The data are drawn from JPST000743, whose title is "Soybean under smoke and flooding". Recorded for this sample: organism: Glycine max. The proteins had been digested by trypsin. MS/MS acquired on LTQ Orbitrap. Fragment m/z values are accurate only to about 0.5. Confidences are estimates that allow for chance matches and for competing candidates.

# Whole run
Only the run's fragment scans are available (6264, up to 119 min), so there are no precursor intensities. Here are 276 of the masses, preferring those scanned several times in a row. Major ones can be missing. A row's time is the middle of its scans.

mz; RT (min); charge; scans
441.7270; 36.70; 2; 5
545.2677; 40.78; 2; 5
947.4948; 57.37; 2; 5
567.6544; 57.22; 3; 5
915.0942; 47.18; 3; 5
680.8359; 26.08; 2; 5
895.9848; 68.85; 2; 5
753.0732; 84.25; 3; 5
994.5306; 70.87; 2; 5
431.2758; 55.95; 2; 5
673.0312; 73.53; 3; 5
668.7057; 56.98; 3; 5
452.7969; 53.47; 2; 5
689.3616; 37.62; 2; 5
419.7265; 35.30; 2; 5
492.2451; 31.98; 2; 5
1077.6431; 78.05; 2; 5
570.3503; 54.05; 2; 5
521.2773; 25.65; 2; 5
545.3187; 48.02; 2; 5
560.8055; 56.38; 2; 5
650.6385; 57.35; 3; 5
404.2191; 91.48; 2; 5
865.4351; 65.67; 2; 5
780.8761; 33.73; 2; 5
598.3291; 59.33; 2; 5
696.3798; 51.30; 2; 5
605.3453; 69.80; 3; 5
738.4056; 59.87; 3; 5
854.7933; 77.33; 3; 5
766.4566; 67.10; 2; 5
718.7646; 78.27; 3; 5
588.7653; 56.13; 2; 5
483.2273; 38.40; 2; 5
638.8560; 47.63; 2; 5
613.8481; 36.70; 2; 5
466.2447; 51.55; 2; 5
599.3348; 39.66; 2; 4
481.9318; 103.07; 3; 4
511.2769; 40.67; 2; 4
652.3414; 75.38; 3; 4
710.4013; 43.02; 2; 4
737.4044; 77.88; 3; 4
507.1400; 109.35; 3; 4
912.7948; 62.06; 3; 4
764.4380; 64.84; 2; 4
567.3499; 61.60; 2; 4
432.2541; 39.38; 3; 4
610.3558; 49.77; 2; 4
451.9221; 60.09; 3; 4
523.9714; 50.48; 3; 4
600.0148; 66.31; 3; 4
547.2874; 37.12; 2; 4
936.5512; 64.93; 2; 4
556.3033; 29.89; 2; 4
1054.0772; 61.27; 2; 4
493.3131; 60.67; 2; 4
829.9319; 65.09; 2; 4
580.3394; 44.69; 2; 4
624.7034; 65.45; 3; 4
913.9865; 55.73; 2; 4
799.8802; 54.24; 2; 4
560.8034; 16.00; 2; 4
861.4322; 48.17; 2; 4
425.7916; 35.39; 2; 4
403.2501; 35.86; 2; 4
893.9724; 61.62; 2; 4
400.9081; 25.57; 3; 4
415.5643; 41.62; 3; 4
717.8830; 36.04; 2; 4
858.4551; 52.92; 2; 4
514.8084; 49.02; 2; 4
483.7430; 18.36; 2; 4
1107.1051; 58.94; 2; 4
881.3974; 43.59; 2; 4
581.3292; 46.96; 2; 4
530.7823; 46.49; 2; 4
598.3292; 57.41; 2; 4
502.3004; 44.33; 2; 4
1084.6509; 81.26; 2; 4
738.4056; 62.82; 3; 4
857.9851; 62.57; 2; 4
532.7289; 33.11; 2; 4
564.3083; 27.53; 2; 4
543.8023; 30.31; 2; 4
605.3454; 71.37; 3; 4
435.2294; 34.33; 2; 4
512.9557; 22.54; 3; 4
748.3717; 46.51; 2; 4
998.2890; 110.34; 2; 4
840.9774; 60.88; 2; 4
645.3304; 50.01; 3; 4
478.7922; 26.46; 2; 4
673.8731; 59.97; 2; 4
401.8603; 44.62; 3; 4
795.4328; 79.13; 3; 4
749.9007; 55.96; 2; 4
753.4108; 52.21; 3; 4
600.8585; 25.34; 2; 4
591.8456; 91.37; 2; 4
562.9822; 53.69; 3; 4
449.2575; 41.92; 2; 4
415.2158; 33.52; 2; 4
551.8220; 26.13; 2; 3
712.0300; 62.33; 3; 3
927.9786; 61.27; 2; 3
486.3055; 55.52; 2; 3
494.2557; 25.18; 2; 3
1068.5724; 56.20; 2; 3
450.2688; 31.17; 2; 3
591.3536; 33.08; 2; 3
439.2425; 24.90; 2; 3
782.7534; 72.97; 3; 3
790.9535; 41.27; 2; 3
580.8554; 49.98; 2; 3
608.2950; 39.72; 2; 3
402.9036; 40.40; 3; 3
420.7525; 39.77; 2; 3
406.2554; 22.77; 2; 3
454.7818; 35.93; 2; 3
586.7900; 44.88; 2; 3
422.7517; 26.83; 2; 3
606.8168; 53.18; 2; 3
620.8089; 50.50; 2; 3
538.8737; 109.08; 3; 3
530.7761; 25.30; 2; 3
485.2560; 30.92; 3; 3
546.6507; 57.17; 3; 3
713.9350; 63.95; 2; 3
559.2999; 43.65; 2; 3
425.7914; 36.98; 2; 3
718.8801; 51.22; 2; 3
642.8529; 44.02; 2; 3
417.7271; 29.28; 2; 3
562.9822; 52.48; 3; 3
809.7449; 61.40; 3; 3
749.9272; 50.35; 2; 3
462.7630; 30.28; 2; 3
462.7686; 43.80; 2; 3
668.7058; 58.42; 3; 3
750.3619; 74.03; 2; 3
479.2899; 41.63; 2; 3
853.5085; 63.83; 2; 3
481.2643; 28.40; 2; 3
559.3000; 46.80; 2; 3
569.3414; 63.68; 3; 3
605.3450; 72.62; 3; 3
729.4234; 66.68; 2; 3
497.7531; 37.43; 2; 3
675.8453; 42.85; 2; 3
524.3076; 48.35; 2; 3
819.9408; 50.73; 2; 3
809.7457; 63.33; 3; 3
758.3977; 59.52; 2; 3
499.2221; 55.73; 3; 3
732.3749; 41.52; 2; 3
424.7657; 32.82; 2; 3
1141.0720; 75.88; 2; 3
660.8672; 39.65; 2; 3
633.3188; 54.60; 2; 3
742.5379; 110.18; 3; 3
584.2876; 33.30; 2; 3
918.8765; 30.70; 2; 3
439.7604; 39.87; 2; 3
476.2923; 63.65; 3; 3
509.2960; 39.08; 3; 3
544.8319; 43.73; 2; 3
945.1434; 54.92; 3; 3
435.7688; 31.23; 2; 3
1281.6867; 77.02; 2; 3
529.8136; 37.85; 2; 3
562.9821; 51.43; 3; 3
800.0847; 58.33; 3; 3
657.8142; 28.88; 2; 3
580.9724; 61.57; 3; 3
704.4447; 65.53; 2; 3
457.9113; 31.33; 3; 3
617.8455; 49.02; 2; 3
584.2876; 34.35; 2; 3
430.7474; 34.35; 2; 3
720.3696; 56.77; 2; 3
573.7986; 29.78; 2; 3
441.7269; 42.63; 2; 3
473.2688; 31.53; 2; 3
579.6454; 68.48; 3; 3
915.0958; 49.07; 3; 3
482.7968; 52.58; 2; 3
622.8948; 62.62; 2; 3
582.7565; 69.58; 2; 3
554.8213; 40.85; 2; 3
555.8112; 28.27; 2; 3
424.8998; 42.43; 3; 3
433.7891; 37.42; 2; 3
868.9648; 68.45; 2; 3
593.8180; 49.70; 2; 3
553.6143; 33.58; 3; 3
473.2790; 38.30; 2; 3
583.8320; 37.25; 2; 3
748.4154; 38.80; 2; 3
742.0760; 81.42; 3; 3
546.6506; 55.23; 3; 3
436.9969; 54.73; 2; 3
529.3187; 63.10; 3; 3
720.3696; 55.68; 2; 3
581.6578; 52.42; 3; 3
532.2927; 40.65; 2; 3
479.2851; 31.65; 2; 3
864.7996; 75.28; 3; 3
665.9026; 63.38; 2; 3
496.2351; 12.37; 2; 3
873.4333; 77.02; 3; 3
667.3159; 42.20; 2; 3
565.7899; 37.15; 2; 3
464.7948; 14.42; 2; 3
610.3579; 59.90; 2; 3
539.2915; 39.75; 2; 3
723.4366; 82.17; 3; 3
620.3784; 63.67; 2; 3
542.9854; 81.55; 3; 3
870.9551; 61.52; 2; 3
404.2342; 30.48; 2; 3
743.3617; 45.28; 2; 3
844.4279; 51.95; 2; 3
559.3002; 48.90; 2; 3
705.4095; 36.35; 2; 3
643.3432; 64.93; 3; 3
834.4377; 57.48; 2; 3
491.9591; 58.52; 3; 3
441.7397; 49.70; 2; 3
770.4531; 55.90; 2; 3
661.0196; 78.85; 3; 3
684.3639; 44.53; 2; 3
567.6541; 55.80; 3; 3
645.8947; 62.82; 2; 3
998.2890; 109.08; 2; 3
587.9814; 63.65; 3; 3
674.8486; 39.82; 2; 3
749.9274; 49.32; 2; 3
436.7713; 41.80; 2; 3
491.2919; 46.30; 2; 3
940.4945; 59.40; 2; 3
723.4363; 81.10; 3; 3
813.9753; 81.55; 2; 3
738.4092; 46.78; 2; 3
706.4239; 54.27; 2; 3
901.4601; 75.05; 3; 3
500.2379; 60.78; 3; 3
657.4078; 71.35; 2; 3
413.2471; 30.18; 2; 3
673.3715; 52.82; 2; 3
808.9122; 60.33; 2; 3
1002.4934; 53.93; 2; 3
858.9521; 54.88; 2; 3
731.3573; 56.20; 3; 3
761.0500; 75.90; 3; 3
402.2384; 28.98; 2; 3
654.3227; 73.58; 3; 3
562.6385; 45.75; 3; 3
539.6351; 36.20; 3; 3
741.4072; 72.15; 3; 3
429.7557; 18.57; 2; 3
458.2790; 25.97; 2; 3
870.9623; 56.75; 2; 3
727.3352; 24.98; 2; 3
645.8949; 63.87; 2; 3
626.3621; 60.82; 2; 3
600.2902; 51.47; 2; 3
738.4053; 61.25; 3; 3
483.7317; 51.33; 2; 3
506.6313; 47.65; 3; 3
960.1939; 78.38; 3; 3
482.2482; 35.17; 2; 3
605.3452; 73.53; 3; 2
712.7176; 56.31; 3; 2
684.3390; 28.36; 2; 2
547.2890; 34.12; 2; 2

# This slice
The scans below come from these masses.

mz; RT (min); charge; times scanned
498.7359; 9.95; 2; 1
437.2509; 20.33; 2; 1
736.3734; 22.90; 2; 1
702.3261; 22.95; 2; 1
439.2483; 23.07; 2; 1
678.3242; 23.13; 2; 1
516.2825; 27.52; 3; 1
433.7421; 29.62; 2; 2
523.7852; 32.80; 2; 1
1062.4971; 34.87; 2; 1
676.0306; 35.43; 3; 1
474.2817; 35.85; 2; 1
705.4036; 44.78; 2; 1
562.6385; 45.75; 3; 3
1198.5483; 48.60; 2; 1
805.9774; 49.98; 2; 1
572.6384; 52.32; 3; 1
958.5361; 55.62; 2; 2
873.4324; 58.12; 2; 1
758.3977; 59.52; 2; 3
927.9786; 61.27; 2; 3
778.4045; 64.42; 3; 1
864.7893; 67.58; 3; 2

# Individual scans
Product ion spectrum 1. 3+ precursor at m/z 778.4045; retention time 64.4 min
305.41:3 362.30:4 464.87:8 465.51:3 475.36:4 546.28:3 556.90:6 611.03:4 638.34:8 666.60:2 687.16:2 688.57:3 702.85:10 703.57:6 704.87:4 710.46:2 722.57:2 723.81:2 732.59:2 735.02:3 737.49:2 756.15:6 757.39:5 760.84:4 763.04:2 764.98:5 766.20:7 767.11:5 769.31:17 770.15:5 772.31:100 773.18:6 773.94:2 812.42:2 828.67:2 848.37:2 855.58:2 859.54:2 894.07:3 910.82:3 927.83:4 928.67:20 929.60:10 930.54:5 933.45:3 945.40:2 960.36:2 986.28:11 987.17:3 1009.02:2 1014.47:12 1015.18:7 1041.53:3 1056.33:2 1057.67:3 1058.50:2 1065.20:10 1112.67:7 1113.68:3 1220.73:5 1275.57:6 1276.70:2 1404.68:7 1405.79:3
Candidates: no reliable match

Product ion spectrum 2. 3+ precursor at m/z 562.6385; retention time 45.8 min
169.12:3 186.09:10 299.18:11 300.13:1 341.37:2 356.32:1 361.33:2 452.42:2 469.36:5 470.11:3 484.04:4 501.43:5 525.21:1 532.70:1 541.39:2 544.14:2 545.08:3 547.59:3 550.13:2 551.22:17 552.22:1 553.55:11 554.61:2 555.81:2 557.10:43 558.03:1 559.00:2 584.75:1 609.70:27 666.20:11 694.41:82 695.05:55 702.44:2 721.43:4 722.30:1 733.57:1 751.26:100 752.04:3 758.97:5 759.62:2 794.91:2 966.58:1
Candidates:
1) GQIGITNPTHYFLPK (99%)
Fragment ions:
* 169.12 = b2-NH3
* 186.09 = b2
* 299.18 = b3
* 469.36 = b5
* 559.00 = y9^2
* 609.70 = y10^2
* 666.20 = y11^2
* 694.41 = y12^2
* 751.26 = y13^2

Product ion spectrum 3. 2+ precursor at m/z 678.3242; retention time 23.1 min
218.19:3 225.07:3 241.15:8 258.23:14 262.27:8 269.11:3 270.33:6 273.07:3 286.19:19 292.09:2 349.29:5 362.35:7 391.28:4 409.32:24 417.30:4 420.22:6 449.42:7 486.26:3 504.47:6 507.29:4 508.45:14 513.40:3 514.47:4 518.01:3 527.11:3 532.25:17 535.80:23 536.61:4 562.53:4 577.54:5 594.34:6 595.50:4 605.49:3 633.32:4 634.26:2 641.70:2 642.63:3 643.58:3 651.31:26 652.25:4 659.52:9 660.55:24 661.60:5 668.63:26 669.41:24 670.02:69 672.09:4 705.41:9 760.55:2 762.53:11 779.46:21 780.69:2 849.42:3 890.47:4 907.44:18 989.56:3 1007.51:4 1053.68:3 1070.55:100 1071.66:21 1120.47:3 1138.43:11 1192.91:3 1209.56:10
Candidates:
1) WVYQQGSSAMAK (99%)
Fragment ions:
* 218.19 = y2
* 258.23 = a2
* 286.19 = b2
* 349.29 = y3
* 420.22 = y4
* 507.29 = y5
* 535.80 = y10^2
* 594.34 = y6
* 633.32 = y7-H2O
* 651.31 = y7
* 652.25 = y7+i
* 705.41 = b5
* 762.53 = b6
* 779.46 = y8
* 849.42 = b7
* 890.47 = y9-NH3
* 907.44 = y9
* 989.56 = b9-H2O
* 1007.51 = b9
* 1070.55 = y10
* 1071.66 = y10+i
* 1120.47 = b10-H2O
* 1138.43 = b10
* 1209.56 = b11

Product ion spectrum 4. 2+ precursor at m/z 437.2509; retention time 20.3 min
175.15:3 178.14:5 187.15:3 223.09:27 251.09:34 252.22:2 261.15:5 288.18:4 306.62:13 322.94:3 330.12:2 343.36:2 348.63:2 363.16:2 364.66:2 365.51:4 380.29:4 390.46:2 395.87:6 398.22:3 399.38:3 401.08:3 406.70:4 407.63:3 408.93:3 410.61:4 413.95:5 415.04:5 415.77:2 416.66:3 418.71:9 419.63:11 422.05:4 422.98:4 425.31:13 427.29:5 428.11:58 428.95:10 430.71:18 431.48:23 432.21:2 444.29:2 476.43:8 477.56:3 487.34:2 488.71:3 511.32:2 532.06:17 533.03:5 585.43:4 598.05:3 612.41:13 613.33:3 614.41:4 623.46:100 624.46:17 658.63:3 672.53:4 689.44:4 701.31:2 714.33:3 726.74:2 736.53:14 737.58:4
Candidates:
1) HIFLTSR (99%)
Fragment ions:
* 175.15 = y1
* 223.09 = a2
* 251.09 = b2
* 380.29 = b3-H2O
* 398.22 = b3
* 428.11 = parent-H2O^2
* 476.43 = y4
* 477.56 = y4+i
* 511.32 = b4
* 612.41 = b5
* 613.33 = b5+i
* 623.46 = y5
* 624.46 = y5+i
* 736.53 = y6
* 737.58 = y6+i

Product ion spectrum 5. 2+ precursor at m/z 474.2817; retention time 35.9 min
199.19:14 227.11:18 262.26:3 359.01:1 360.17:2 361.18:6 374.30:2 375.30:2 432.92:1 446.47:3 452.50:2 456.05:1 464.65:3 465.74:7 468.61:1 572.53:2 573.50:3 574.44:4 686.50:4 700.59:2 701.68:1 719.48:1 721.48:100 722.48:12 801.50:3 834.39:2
Candidates:
1) LIFQAIDK (99%)
Fragment ions:
* 199.19 = a2
* 227.11 = b2
* 262.26 = y2
* 361.18 = y6^2
* 374.30 = b3
* 375.30 = y3
* 446.47 = y4
* 573.50 = b5
* 574.44 = y5
* 686.50 = b6
* 721.48 = y6
* 722.48 = y6+i
* 801.50 = b7

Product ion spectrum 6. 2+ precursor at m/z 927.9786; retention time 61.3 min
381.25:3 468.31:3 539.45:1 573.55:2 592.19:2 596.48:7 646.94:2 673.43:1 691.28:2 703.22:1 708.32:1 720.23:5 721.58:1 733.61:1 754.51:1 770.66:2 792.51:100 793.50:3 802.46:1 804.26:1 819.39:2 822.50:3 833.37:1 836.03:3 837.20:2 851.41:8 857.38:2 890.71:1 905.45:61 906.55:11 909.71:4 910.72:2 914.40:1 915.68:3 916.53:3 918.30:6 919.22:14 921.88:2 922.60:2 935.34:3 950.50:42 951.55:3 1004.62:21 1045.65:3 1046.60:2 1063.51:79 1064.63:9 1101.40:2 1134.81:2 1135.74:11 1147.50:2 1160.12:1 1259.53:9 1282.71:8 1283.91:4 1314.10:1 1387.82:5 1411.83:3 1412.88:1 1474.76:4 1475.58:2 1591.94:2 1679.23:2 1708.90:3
Candidates:
1) LAMQEFMVLPVGASSFK (99%)
Fragment ions:
* 381.25 = y3
* 468.31 = y4
* 596.48 = y6
* 720.23 = b6
* 770.66 = y14^2
* 792.51 = y8
* 793.50 = y8+i
* 836.03 = y15^2
* 851.41 = b7
* 905.45 = y9
* 906.55 = y9+i
* 919.22 = parent-H2O^2
* 950.50 = b8
* 951.55 = b8+i
* 1004.62 = y10
* 1045.65 = b9-H2O
* 1063.51 = b9
* 1064.63 = b9+i
* 1135.74 = y11
* 1259.53 = b11
* 1282.71 = y12
* 1387.82 = b13
* 1411.83 = y13
* 1412.88 = y13+i
* 1474.76 = b14
* 1475.58 = b14+i
* 1708.90 = b16

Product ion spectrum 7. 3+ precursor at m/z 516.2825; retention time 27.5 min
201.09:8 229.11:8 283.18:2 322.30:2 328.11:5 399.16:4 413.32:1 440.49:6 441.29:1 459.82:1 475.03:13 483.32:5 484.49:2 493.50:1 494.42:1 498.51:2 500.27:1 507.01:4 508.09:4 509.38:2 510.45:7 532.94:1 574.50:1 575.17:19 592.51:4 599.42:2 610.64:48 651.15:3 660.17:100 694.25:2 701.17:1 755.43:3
Candidates:
1) DIVALSGGHTIGAAHK (90%)
Fragment ions:
* 201.09 = a2
* 229.11 = b2
* 328.11 = b3
* 399.16 = b4
* 475.03 = y10^2
* 483.32 = y5
* 509.38 = y11-H2O^2
* 575.17 = y12^2
* 599.42 = b6
* 610.64 = y13^2
* 660.17 = y14^2

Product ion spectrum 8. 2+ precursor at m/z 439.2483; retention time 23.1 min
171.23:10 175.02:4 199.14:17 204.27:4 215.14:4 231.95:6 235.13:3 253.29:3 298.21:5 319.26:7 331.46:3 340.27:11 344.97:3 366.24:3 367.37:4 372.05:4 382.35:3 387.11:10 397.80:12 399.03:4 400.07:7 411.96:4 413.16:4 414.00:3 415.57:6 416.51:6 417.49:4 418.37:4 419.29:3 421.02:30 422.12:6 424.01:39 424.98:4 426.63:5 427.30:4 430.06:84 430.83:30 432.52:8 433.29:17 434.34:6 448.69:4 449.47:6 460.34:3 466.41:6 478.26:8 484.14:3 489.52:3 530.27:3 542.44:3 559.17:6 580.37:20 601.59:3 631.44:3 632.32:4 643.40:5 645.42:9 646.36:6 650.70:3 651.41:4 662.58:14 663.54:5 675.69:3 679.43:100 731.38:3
Candidates:
1) VVVNFSGR (99%)
Fragment ions:
* 171.23 = a2
* 199.14 = b2
* 298.21 = b3
* 319.26 = y3
* 340.27 = y6^2
* 430.06 = parent-H2O^2
* 542.44 = b5-NH3
* 580.37 = y5
* 679.43 = y6

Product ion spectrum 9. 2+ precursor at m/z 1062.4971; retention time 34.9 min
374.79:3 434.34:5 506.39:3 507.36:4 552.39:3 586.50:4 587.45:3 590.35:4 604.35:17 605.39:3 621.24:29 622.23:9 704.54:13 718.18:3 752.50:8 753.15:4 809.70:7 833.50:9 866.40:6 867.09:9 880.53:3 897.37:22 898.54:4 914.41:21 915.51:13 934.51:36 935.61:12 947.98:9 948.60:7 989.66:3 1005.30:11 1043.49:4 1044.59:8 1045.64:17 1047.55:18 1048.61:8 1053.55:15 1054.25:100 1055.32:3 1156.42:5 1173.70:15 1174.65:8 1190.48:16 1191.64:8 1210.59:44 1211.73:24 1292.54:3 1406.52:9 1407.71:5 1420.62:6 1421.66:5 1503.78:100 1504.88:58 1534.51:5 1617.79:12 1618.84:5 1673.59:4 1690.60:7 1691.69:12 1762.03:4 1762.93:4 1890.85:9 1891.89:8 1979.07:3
Candidates:
1) DNYNNPPVYITENGVAESK (99%)
Fragment ions:
* 434.34 = y4
* 507.36 = b4
* 590.35 = y6
* 604.35 = b5-NH3
* 605.39 = b5-NH3+i
* 621.24 = b5
* 622.23 = b5+i
* 718.18 = b6
* 752.50 = y14^2
* 809.70 = y15^2
* 833.50 = y8
* 866.40 = y16^2
* 897.37 = b8-NH3
* 898.54 = b8-NH3+i
* 914.41 = b8
* 915.51 = b8+i
* 934.51 = y9
* 935.61 = y9+i
* 947.98 = y17^2
* 1005.30 = y18^2
* 1047.55 = y10
* 1048.61 = y10+i
* 1053.55 = parent-H2O^2
* 1190.48 = b10
* 1191.64 = b10+i
* 1210.59 = y11
* 1211.73 = y11+i
* 1420.62 = b12
* 1421.66 = b12+i
* 1503.78 = y14
* 1504.88 = y14+i
* 1617.79 = y15
* 1618.84 = y15+i
* 1890.85 = b17
* 1891.89 = b17+i

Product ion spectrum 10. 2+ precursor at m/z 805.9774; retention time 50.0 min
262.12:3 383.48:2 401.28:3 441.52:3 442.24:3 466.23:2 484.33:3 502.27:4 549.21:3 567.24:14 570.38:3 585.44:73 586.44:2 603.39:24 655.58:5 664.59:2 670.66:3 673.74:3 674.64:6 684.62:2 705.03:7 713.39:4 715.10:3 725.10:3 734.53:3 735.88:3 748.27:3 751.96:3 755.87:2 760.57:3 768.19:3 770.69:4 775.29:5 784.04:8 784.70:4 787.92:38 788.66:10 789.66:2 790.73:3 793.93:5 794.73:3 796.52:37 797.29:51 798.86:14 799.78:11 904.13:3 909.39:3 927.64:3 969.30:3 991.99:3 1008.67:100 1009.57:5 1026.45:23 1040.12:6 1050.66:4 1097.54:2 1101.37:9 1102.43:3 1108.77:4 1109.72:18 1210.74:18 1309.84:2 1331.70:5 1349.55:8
Candidates:
1) TTVVTTPLNVPLISR (99%)
Fragment ions:
* 262.12 = y2
* 401.28 = b4
* 484.33 = b5-H2O
* 502.27 = b5
* 585.44 = y5
* 586.44 = y5+i
* 603.39 = b6
* 655.58 = y12^2
* 684.62 = y6
* 705.03 = y13^2
* 797.29 = parent-H2O^2
* 927.64 = b9
* 1008.67 = y9
* 1026.45 = b10
* 1109.72 = y10
* 1210.74 = y11
* 1309.84 = y12

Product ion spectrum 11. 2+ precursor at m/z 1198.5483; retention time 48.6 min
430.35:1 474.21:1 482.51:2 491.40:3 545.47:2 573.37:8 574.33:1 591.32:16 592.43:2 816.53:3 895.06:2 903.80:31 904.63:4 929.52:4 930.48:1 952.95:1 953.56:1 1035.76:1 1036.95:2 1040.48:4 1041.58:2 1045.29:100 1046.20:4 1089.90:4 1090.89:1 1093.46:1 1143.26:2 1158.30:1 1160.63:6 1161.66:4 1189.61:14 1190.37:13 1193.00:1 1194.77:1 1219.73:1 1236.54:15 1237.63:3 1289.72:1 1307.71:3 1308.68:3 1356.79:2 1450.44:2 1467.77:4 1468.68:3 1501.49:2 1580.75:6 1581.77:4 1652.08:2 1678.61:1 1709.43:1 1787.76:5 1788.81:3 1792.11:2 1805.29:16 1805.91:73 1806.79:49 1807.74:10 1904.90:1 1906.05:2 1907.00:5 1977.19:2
Candidates:
1) FC(cam)PSVPGALC(cam)APVGTFEDADGTK (99%)
Fragment ions:
* 491.40 = y5
* 573.37 = b5-H2O
* 574.33 = b5-H2O+i
* 591.32 = b5
* 592.43 = b5+i
* 816.53 = b8
* 903.80 = y18^2
* 929.52 = b9
* 930.48 = b9+i
* 1040.48 = y10
* 1041.58 = y10+i
* 1045.29 = y21^2
* 1160.63 = b11
* 1161.66 = b11+i
* 1189.61 = parent-H2O^2
* 1236.54 = y12
* 1237.63 = y12+i
* 1307.71 = y13
* 1308.68 = y13+i
* 1356.79 = b13
* 1467.77 = y14
* 1468.68 = y14+i
* 1580.75 = y15
* 1581.77 = y15+i
* 1787.76 = y18-H2O
* 1805.91 = y18
* 1806.79 = y18+i

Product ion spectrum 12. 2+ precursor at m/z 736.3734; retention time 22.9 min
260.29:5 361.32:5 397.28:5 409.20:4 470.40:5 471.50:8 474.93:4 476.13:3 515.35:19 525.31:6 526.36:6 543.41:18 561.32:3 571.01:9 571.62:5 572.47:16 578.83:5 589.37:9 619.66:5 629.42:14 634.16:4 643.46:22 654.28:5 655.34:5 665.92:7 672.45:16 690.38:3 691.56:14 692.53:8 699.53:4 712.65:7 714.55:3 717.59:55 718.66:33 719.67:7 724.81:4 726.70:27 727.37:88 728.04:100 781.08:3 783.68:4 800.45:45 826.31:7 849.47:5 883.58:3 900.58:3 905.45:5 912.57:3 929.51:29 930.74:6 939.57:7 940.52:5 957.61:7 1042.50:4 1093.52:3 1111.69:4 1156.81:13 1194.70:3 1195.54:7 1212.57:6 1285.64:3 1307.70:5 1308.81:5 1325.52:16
Candidates:
1) SVENLEGNGGPGTIK (99%)
Fragment ions:
* 260.29 = y2
* 361.32 = y3
* 515.35 = y5 or a5
* 525.31 = b5-H2O
* 543.41 = b5
* 572.47 = y6
* 629.42 = y7
* 643.46 = y13^2
* 654.28 = b6-H2O
* 655.34 = b6-NH3
* 672.45 = b6
* 727.37 = parent-H2O^2
* 800.45 = y9
* 826.31 = b8-NH3
* 883.58 = b9-NH3
* 900.58 = b9
* 912.57 = y10-NH3
* 929.51 = y10
* 939.57 = b10-H2O
* 957.61 = b10
* 1042.50 = y11
* 1093.52 = b12-H2O
* 1111.69 = b12
* 1156.81 = y12
* 1194.70 = b13-H2O
* 1195.54 = b13-NH3
* 1212.57 = b13
* 1285.64 = y13
* 1307.70 = b14-H2O
* 1308.81 = b14-NH3
* 1325.52 = b14

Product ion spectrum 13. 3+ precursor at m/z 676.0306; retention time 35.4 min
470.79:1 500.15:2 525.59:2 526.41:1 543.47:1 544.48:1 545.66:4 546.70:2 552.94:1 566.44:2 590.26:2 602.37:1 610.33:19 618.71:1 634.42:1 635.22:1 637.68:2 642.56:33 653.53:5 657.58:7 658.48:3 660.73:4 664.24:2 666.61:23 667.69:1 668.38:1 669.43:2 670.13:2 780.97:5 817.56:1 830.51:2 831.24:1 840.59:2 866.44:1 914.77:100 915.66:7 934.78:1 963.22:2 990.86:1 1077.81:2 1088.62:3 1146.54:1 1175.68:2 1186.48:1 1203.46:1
Candidates:
1) VPPAVNQVELHPGWQQPK with an M+2 precursor (99%)
Fragment ions:
* 545.66 = y9^2
* 610.33 = y10^2 or y16^3
* 642.56 = y17^3
* 780.97 = y13^2
* 830.51 = y14^2
* 840.59 = y7
* 914.77 = y16^2

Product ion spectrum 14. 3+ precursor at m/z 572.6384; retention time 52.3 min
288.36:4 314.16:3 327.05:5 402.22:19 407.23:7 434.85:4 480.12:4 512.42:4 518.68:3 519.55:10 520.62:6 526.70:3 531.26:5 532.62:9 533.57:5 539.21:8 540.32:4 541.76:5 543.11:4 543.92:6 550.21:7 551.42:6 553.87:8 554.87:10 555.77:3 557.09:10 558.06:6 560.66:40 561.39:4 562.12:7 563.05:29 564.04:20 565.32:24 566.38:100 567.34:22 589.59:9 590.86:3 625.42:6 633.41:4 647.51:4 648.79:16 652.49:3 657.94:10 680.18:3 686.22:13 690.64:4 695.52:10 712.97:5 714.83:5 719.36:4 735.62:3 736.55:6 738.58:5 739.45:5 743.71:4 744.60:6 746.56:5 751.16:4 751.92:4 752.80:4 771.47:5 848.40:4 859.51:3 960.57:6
Candidates:
1) YYVLPVIESSYGGIR (99%)
Fragment ions:
* 402.22 = y4
* 434.85 = y8^2
* 539.21 = b4
* 565.32 = y5
* 566.38 = parent-H2O^3
* 589.59 = y11^2
* 648.79 = b11-H2O^2
* 657.94 = b11^2
* 686.22 = b12^2 or y13-H2O^2
* 695.52 = y13^2
* 848.40 = b7

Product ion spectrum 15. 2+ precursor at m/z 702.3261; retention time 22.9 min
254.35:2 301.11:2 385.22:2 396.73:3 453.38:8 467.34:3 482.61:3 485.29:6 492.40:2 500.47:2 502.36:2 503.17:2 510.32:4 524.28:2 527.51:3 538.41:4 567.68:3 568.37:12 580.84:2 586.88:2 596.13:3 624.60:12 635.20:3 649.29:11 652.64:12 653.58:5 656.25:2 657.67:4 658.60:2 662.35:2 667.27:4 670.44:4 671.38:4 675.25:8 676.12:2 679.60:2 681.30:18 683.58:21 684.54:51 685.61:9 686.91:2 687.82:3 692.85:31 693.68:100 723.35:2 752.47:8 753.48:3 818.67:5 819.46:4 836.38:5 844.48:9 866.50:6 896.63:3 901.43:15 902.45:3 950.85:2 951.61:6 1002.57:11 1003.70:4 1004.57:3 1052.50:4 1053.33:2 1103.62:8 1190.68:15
Candidates:
1) VNSTTGYIDYDR (99%)
Fragment ions:
* 301.11 = b3
* 385.22 = b4-NH3
* 453.38 = y3
* 485.29 = b5-H2O
* 568.37 = y4
* 681.30 = y5
* 693.68 = parent-H2O^2
* 723.35 = b7
* 836.38 = b8
* 844.48 = y6
* 901.43 = y7
* 902.45 = y7+i
* 951.61 = b9
* 1002.57 = y8
* 1003.70 = y8+i
* 1103.62 = y9
* 1190.68 = y10

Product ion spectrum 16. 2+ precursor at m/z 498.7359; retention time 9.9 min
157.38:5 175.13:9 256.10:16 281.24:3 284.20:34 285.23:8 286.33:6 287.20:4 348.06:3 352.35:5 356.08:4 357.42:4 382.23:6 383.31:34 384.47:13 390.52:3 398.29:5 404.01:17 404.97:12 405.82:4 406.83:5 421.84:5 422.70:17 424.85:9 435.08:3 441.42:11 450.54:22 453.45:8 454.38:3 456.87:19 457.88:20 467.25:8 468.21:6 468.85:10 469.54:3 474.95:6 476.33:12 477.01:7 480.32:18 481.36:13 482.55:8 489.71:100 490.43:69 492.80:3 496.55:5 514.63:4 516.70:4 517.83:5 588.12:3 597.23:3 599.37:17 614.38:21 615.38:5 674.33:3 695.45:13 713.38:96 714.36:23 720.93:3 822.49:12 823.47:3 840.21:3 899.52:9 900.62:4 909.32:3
Candidates:
1) PWNTDAHR (95%)
Fragment ions:
* 175.13 = y1
* 256.10 = a2
* 284.20 = b2
* 383.31 = y3
* 384.47 = y3+i
* 398.29 = b3
* 441.42 = y7-H2O^2
* 450.54 = y7^2
* 480.32 = y4-H2O
* 489.71 = parent-H2O^2
* 597.23 = b5-NH3
* 599.37 = y5
* 614.38 = b5
* 615.38 = b5+i
* 695.45 = y6-H2O
* 713.38 = y6
* 714.36 = y6+i
* 822.49 = b7
* 823.47 = b7+i
* 899.52 = y7
* 900.62 = y7+i

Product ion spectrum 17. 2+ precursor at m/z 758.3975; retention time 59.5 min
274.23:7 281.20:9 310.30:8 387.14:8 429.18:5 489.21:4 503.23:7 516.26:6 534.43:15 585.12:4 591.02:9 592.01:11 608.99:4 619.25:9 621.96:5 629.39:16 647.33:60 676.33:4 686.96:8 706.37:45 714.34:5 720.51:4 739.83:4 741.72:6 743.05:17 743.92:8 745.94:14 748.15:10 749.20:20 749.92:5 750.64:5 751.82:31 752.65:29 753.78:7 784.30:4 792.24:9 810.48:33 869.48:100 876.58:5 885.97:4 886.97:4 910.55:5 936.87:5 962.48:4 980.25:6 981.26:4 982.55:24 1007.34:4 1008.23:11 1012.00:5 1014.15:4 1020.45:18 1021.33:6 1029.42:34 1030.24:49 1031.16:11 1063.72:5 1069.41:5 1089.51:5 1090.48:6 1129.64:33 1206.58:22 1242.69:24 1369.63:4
Candidates:
1) SWLFIYPEGIYK (50%)
2) SWLFIYPEGLYK (50%)
The sequence fits with Ile and with Leu.
Fragment ions under the best match:
* 274.23 = b2
* 310.30 = y2
* 387.14 = b3
* 516.26 = b4-H2O
* 534.43 = b4
* 619.25 = a5
* 621.96 = y10^2
* 629.39 = b5-H2O
* 647.33 = b5
* 706.37 = y6
* 749.20 = parent-H2O^2
* 810.48 = b6
* 869.48 = y7
* 982.55 = y8
* 1129.64 = y9
* 1206.58 = b10
* 1242.69 = y10
* 1369.63 = b11

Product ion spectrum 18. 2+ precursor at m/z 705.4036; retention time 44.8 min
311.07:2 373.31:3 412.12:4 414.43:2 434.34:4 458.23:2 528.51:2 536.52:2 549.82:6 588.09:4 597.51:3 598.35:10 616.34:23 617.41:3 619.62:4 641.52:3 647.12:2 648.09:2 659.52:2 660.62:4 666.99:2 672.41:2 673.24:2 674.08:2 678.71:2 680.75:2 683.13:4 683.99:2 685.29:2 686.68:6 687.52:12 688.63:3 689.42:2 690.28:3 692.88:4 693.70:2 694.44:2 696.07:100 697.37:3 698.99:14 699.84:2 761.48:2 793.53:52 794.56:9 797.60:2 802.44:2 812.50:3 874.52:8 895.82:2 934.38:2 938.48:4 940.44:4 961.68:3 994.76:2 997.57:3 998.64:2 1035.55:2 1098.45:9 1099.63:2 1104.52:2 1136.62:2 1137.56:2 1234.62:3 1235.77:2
Candidates:
1) FTSTVLTTTGILR (90%)
Fragment ions:
* 458.23 = y4
* 696.07 = parent-H2O^2
* 874.52 = y8
* 934.38 = b9-H2O

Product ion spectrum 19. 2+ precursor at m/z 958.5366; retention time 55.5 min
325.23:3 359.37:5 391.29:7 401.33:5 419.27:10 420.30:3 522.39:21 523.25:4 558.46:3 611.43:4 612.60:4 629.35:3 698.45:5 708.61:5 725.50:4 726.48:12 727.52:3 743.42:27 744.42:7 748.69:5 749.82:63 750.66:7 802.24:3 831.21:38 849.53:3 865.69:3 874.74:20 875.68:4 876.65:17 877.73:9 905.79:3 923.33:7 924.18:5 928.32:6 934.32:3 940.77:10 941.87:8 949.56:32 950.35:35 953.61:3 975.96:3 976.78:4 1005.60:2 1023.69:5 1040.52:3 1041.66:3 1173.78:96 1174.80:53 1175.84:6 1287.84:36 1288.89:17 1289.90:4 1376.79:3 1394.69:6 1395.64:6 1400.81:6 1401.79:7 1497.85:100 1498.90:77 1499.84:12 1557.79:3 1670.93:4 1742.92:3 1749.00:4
Candidates:
1) APSYPINPTVQLIYIAR (99%)
Fragment ions:
* 359.37 = y3
* 391.29 = a4
* 401.33 = b4-H2O
* 419.27 = b4
* 420.30 = b4+i
* 522.39 = y4
* 523.25 = y4+i
* 611.43 = b6-H2O
* 629.35 = b6
* 725.50 = b7-H2O
* 726.48 = b7-NH3
* 727.52 = b7-NH3+i
* 743.42 = b7
* 744.42 = b7+i
* 748.69 = y6
* 749.82 = y13^2
* 831.21 = y14^2
* 874.74 = y15^2
* 876.65 = y7
* 877.73 = y7+i
* 923.33 = y16^2
* 949.56 = parent-H2O^2
* 1023.69 = b10-NH3
* 1040.52 = b10
* 1173.78 = y10
* 1174.80 = y10+i
* 1287.84 = y11
* 1288.89 = y11+i
* 1376.79 = b13-H2O
* 1400.81 = y12
* 1497.85 = y13
* 1498.90 = y13+i
* 1557.79 = b14
* 1670.93 = b15

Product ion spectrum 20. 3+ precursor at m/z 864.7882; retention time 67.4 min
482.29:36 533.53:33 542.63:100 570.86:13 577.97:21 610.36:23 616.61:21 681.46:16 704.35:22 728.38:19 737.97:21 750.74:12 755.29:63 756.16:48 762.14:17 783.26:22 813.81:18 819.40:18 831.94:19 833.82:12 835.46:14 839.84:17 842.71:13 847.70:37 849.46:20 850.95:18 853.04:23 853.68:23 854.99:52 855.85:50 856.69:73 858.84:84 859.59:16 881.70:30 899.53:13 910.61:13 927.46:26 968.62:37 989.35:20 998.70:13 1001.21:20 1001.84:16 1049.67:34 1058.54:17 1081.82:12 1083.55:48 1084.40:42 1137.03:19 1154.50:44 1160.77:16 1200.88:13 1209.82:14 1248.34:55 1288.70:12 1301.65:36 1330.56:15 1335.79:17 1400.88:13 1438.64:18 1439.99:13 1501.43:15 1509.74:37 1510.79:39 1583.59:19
Candidates:
1) PLSLSQIVENIEDAPSPDASLLQR (90%)
Fragment ions:
* 577.97 = y11^2
* 755.29 = b14^2
* 813.81 = y15^2
* 847.70 = b16^2
* 858.84 = parent-H2O^3
* 899.53 = y8
* 927.46 = y17^2
* 989.35 = b19^2
* 1083.55 = y10
* 1154.50 = y11
* 1209.82 = b23^2
* 1248.34 = y23^2
* 1438.64 = b13
* 1509.74 = b14
* 1510.79 = b14+i

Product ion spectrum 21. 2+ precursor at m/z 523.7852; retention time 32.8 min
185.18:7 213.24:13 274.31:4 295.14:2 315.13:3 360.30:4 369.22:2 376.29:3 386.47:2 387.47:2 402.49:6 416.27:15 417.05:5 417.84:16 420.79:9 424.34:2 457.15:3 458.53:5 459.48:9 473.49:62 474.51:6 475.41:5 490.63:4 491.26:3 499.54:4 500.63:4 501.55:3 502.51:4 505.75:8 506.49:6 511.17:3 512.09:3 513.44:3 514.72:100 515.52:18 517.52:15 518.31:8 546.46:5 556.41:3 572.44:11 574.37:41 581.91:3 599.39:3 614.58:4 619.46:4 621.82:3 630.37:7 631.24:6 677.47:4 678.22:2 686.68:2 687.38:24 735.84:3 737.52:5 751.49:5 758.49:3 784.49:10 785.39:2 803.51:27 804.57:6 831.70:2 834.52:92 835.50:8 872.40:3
Candidates:
1) VLFDVPNSR (99%)
Fragment ions:
* 185.18 = a2
* 213.24 = b2
* 360.30 = b3
* 376.29 = y3
* 417.84 = y7^2
* 473.49 = y4
* 514.72 = parent-H2O^2
* 546.46 = a5
* 556.41 = b5-H2O
* 572.44 = y5
* 574.37 = b5
* 687.38 = y6
* 834.52 = y7
* 835.50 = y7+i

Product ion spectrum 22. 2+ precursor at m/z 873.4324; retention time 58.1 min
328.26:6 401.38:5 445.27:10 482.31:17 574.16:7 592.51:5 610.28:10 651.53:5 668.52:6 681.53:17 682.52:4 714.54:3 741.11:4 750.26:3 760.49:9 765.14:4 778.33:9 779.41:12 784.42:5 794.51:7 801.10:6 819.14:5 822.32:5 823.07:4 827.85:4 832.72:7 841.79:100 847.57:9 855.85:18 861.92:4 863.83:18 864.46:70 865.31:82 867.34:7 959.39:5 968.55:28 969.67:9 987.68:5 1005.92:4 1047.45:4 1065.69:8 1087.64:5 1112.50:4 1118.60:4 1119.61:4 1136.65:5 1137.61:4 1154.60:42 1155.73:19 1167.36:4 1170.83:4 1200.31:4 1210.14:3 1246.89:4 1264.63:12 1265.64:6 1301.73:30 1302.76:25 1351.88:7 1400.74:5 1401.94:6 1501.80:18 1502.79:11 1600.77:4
Candidates:
1) PM(ox)TVFWSSLAQSFTK (98%)
Fragment ions:
* 328.26 = b3-H2O
* 445.27 = b4
* 482.31 = y4
* 610.28 = y5
* 651.53 = y11^2
* 681.53 = y6
* 682.52 = y6+i
* 760.49 = b6-H2O
* 778.33 = b6
* 794.51 = y7
* 847.57 = b7-H2O
* 864.46 = parent-H2O^2
* 968.55 = y9
* 969.67 = y9+i
* 1047.45 = b9-H2O
* 1065.69 = b9
* 1118.60 = b10-H2O
* 1119.61 = b10-H2O+i
* 1154.60 = y10
* 1155.73 = y10+i
* 1264.63 = b11
* 1265.64 = b11+i
* 1301.73 = y11
* 1302.76 = y11+i
* 1400.74 = y12
* 1401.94 = y12+i
* 1501.80 = y13
* 1502.79 = y13+i

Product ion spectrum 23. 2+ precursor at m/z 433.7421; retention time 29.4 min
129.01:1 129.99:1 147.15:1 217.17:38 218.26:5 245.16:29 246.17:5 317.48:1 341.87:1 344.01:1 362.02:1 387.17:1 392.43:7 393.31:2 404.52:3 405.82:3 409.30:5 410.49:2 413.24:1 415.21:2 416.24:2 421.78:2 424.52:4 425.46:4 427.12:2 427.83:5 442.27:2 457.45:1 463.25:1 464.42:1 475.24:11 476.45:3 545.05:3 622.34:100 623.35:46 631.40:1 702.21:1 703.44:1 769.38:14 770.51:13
Candidates:
1) PFFASGLK (50%)
2) PFFASVAK (40%)
Different peptides fit this precursor.
Fragment ions under the best match:
* 217.17 = a2
* 245.16 = b2
* 392.43 = b3
* 393.31 = b3+i
* 475.24 = y5
* 622.34 = y6
* 623.35 = y6+i
* 769.38 = y7

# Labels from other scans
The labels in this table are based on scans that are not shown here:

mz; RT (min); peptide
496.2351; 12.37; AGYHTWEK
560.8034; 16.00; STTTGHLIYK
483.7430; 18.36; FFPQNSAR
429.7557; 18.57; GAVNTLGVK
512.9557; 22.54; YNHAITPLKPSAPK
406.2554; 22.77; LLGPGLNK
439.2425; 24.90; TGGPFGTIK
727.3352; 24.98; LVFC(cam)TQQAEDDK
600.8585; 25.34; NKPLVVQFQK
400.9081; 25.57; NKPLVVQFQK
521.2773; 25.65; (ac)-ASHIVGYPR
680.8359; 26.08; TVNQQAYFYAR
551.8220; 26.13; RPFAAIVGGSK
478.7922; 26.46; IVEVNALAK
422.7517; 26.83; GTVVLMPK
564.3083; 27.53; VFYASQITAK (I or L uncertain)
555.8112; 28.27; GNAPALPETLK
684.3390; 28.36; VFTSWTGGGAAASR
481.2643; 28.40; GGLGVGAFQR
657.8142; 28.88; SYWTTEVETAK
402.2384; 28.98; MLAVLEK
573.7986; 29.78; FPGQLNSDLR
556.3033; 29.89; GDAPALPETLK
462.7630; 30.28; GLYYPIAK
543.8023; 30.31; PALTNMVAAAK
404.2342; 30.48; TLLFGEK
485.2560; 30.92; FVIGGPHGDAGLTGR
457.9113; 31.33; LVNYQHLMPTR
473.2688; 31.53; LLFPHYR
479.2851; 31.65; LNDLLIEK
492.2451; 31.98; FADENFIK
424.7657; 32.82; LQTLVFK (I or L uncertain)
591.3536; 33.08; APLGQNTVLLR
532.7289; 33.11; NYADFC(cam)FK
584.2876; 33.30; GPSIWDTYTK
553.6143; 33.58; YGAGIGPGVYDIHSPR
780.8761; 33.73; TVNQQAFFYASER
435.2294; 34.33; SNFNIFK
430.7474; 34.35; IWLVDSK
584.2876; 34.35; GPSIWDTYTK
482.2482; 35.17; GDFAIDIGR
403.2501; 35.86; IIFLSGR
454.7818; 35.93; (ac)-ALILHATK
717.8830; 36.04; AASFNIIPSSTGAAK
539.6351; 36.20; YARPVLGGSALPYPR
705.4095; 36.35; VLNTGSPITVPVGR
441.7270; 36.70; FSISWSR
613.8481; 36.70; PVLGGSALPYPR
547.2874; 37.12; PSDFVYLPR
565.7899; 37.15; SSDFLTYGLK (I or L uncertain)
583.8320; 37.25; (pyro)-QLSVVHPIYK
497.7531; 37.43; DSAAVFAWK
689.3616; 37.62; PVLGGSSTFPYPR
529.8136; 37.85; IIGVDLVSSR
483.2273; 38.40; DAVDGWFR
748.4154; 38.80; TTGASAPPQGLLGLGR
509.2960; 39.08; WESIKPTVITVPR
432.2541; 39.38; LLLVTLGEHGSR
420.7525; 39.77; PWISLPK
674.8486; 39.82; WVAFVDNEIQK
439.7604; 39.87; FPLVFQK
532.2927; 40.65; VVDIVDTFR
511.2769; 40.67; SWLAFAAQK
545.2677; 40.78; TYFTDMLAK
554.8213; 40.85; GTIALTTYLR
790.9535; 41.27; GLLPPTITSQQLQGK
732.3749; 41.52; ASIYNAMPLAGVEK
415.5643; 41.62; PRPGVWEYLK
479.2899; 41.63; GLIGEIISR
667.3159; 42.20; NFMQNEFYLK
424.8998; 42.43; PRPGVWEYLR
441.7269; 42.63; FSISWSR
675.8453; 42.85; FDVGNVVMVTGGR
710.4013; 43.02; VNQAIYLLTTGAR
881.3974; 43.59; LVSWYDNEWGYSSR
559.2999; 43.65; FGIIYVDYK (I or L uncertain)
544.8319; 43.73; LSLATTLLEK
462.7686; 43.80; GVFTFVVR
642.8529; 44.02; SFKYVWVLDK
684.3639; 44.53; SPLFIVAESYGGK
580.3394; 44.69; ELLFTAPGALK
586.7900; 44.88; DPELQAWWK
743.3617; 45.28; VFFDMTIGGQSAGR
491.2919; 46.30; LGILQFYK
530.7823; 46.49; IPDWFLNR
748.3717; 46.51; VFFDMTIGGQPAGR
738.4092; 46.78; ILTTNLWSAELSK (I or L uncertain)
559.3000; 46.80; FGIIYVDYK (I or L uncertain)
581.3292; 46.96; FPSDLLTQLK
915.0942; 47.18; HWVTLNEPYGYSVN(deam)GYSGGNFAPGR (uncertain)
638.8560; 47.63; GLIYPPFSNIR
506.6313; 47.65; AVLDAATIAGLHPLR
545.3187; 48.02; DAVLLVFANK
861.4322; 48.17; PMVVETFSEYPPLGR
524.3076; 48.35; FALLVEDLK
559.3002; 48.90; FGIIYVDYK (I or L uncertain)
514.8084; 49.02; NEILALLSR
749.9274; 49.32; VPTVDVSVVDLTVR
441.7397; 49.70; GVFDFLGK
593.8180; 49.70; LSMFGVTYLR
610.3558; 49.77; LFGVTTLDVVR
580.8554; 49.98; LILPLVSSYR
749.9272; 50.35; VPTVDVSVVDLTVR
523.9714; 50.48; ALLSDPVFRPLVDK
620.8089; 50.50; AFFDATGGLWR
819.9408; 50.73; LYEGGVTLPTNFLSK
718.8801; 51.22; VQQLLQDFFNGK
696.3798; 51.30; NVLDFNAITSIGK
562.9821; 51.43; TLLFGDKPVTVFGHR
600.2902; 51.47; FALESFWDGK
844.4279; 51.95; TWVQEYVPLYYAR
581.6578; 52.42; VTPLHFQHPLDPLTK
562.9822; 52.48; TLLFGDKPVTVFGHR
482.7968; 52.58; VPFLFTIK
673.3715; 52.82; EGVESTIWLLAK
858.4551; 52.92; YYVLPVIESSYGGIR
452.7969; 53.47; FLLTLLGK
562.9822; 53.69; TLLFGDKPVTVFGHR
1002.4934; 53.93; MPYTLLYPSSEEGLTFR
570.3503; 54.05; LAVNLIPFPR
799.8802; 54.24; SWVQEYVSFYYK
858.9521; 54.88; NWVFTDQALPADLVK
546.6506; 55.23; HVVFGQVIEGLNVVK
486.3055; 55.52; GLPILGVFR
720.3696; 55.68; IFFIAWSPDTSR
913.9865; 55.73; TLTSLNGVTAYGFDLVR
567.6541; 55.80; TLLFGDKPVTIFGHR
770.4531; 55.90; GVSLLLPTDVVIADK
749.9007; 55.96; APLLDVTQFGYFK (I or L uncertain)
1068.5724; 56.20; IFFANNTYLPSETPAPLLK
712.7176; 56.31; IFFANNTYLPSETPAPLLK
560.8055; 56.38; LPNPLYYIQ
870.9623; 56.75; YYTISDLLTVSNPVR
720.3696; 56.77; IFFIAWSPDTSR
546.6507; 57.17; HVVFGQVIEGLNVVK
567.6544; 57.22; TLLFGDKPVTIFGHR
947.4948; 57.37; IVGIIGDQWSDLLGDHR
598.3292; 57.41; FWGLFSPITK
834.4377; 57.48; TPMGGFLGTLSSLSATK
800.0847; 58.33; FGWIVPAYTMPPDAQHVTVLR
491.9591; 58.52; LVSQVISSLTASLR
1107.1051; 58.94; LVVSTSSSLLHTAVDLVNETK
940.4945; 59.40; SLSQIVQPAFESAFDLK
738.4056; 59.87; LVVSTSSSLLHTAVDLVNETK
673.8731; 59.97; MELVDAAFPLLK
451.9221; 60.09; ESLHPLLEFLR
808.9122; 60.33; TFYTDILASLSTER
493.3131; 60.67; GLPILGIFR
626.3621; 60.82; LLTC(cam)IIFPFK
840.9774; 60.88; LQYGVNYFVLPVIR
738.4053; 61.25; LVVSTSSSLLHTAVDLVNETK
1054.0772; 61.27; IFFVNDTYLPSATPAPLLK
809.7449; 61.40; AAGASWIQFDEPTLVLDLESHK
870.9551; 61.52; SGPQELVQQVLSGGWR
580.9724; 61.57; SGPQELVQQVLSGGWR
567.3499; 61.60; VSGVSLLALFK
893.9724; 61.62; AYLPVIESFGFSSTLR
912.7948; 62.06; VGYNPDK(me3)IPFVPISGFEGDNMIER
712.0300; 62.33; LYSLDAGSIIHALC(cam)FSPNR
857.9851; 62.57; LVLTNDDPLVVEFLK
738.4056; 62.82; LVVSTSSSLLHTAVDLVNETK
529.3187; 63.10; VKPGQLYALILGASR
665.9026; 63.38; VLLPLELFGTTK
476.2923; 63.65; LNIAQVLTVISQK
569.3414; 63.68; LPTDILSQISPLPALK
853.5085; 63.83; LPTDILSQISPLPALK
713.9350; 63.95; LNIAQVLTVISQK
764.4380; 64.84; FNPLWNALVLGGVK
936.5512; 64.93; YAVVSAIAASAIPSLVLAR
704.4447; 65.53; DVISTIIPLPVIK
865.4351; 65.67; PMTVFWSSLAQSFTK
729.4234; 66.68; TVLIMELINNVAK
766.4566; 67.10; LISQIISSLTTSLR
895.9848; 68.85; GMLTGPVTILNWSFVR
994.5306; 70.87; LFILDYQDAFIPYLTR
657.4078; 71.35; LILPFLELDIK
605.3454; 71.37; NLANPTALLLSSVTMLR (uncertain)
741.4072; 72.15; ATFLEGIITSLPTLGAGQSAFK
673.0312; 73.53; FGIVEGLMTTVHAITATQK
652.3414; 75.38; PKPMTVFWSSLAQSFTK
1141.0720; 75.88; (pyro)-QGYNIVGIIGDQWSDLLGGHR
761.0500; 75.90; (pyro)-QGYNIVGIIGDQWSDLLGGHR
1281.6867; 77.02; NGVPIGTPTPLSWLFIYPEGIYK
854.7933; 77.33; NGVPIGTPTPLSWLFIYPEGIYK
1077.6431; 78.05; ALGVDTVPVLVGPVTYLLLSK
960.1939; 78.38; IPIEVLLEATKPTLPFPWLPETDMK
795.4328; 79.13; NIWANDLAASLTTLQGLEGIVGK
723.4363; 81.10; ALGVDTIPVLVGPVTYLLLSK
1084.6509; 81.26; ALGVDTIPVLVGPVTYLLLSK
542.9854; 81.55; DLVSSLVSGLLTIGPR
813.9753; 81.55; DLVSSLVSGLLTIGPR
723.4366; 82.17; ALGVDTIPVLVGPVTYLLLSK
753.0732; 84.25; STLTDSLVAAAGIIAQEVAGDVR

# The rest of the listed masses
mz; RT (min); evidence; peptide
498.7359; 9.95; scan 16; PWNTDAHR
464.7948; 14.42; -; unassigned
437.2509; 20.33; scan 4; HIFLTSR
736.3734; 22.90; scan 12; SVENLEGNGGPGTIK
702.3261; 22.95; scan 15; VNSTTGYIDYDR
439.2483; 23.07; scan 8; VVVNFSGR
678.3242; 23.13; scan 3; WVYQQGSSAMAK
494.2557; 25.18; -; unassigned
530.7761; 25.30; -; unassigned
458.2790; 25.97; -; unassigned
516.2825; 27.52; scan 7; DIVALSGGHTIGAAHK
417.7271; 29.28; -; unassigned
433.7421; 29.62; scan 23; PFFASGLK (uncertain)
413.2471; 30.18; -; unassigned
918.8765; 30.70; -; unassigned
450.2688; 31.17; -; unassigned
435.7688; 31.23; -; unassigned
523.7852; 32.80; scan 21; VLFDVPNSR
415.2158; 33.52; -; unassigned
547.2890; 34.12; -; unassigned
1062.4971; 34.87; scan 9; DNYNNPPVYITENGVAESK
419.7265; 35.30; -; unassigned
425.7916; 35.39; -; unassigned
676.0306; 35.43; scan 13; VPPAVNQVELHPGWQQPK with an M+2 precursor
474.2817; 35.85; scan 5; LIFQAIDK
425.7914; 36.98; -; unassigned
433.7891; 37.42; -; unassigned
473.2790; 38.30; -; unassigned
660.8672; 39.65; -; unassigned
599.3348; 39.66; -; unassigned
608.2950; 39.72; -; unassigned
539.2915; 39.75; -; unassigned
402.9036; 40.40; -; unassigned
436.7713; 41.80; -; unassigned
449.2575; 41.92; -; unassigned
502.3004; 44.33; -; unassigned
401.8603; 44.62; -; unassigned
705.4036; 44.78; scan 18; FTSTVLTTTGILR
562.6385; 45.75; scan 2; GQIGITNPTHYFLPK
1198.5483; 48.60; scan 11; FC(cam)PSVPGALC(cam)APVGTFEDADGTK
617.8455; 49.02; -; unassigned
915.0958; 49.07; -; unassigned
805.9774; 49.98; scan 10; TTVVTTPLNVPLISR
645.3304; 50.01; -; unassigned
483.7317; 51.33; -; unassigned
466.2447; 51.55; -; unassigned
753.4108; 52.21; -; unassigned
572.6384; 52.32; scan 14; YYVLPVIESSYGGIR
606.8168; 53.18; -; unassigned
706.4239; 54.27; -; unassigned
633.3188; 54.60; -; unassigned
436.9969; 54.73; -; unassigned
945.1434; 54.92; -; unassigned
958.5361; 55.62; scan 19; APSYPINPTVQLIYIAR
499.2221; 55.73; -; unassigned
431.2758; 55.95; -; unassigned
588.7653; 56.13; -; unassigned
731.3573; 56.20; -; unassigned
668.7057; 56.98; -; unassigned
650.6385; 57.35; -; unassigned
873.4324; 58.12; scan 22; PM(ox)TVFWSSLAQSFTK
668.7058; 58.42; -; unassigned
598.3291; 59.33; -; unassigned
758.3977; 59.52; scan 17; SWLFIYPEGIYK (I or L uncertain)
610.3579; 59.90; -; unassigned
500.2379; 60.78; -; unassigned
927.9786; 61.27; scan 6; LAMQEFMVLPVGASSFK
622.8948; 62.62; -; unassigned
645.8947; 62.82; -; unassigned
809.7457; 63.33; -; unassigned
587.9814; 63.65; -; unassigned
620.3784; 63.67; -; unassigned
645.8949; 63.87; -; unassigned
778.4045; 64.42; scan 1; unassigned
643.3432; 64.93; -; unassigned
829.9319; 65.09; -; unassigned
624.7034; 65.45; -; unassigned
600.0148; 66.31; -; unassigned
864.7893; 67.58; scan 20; PLSLSQIVENIEDAPSPDASLLQR
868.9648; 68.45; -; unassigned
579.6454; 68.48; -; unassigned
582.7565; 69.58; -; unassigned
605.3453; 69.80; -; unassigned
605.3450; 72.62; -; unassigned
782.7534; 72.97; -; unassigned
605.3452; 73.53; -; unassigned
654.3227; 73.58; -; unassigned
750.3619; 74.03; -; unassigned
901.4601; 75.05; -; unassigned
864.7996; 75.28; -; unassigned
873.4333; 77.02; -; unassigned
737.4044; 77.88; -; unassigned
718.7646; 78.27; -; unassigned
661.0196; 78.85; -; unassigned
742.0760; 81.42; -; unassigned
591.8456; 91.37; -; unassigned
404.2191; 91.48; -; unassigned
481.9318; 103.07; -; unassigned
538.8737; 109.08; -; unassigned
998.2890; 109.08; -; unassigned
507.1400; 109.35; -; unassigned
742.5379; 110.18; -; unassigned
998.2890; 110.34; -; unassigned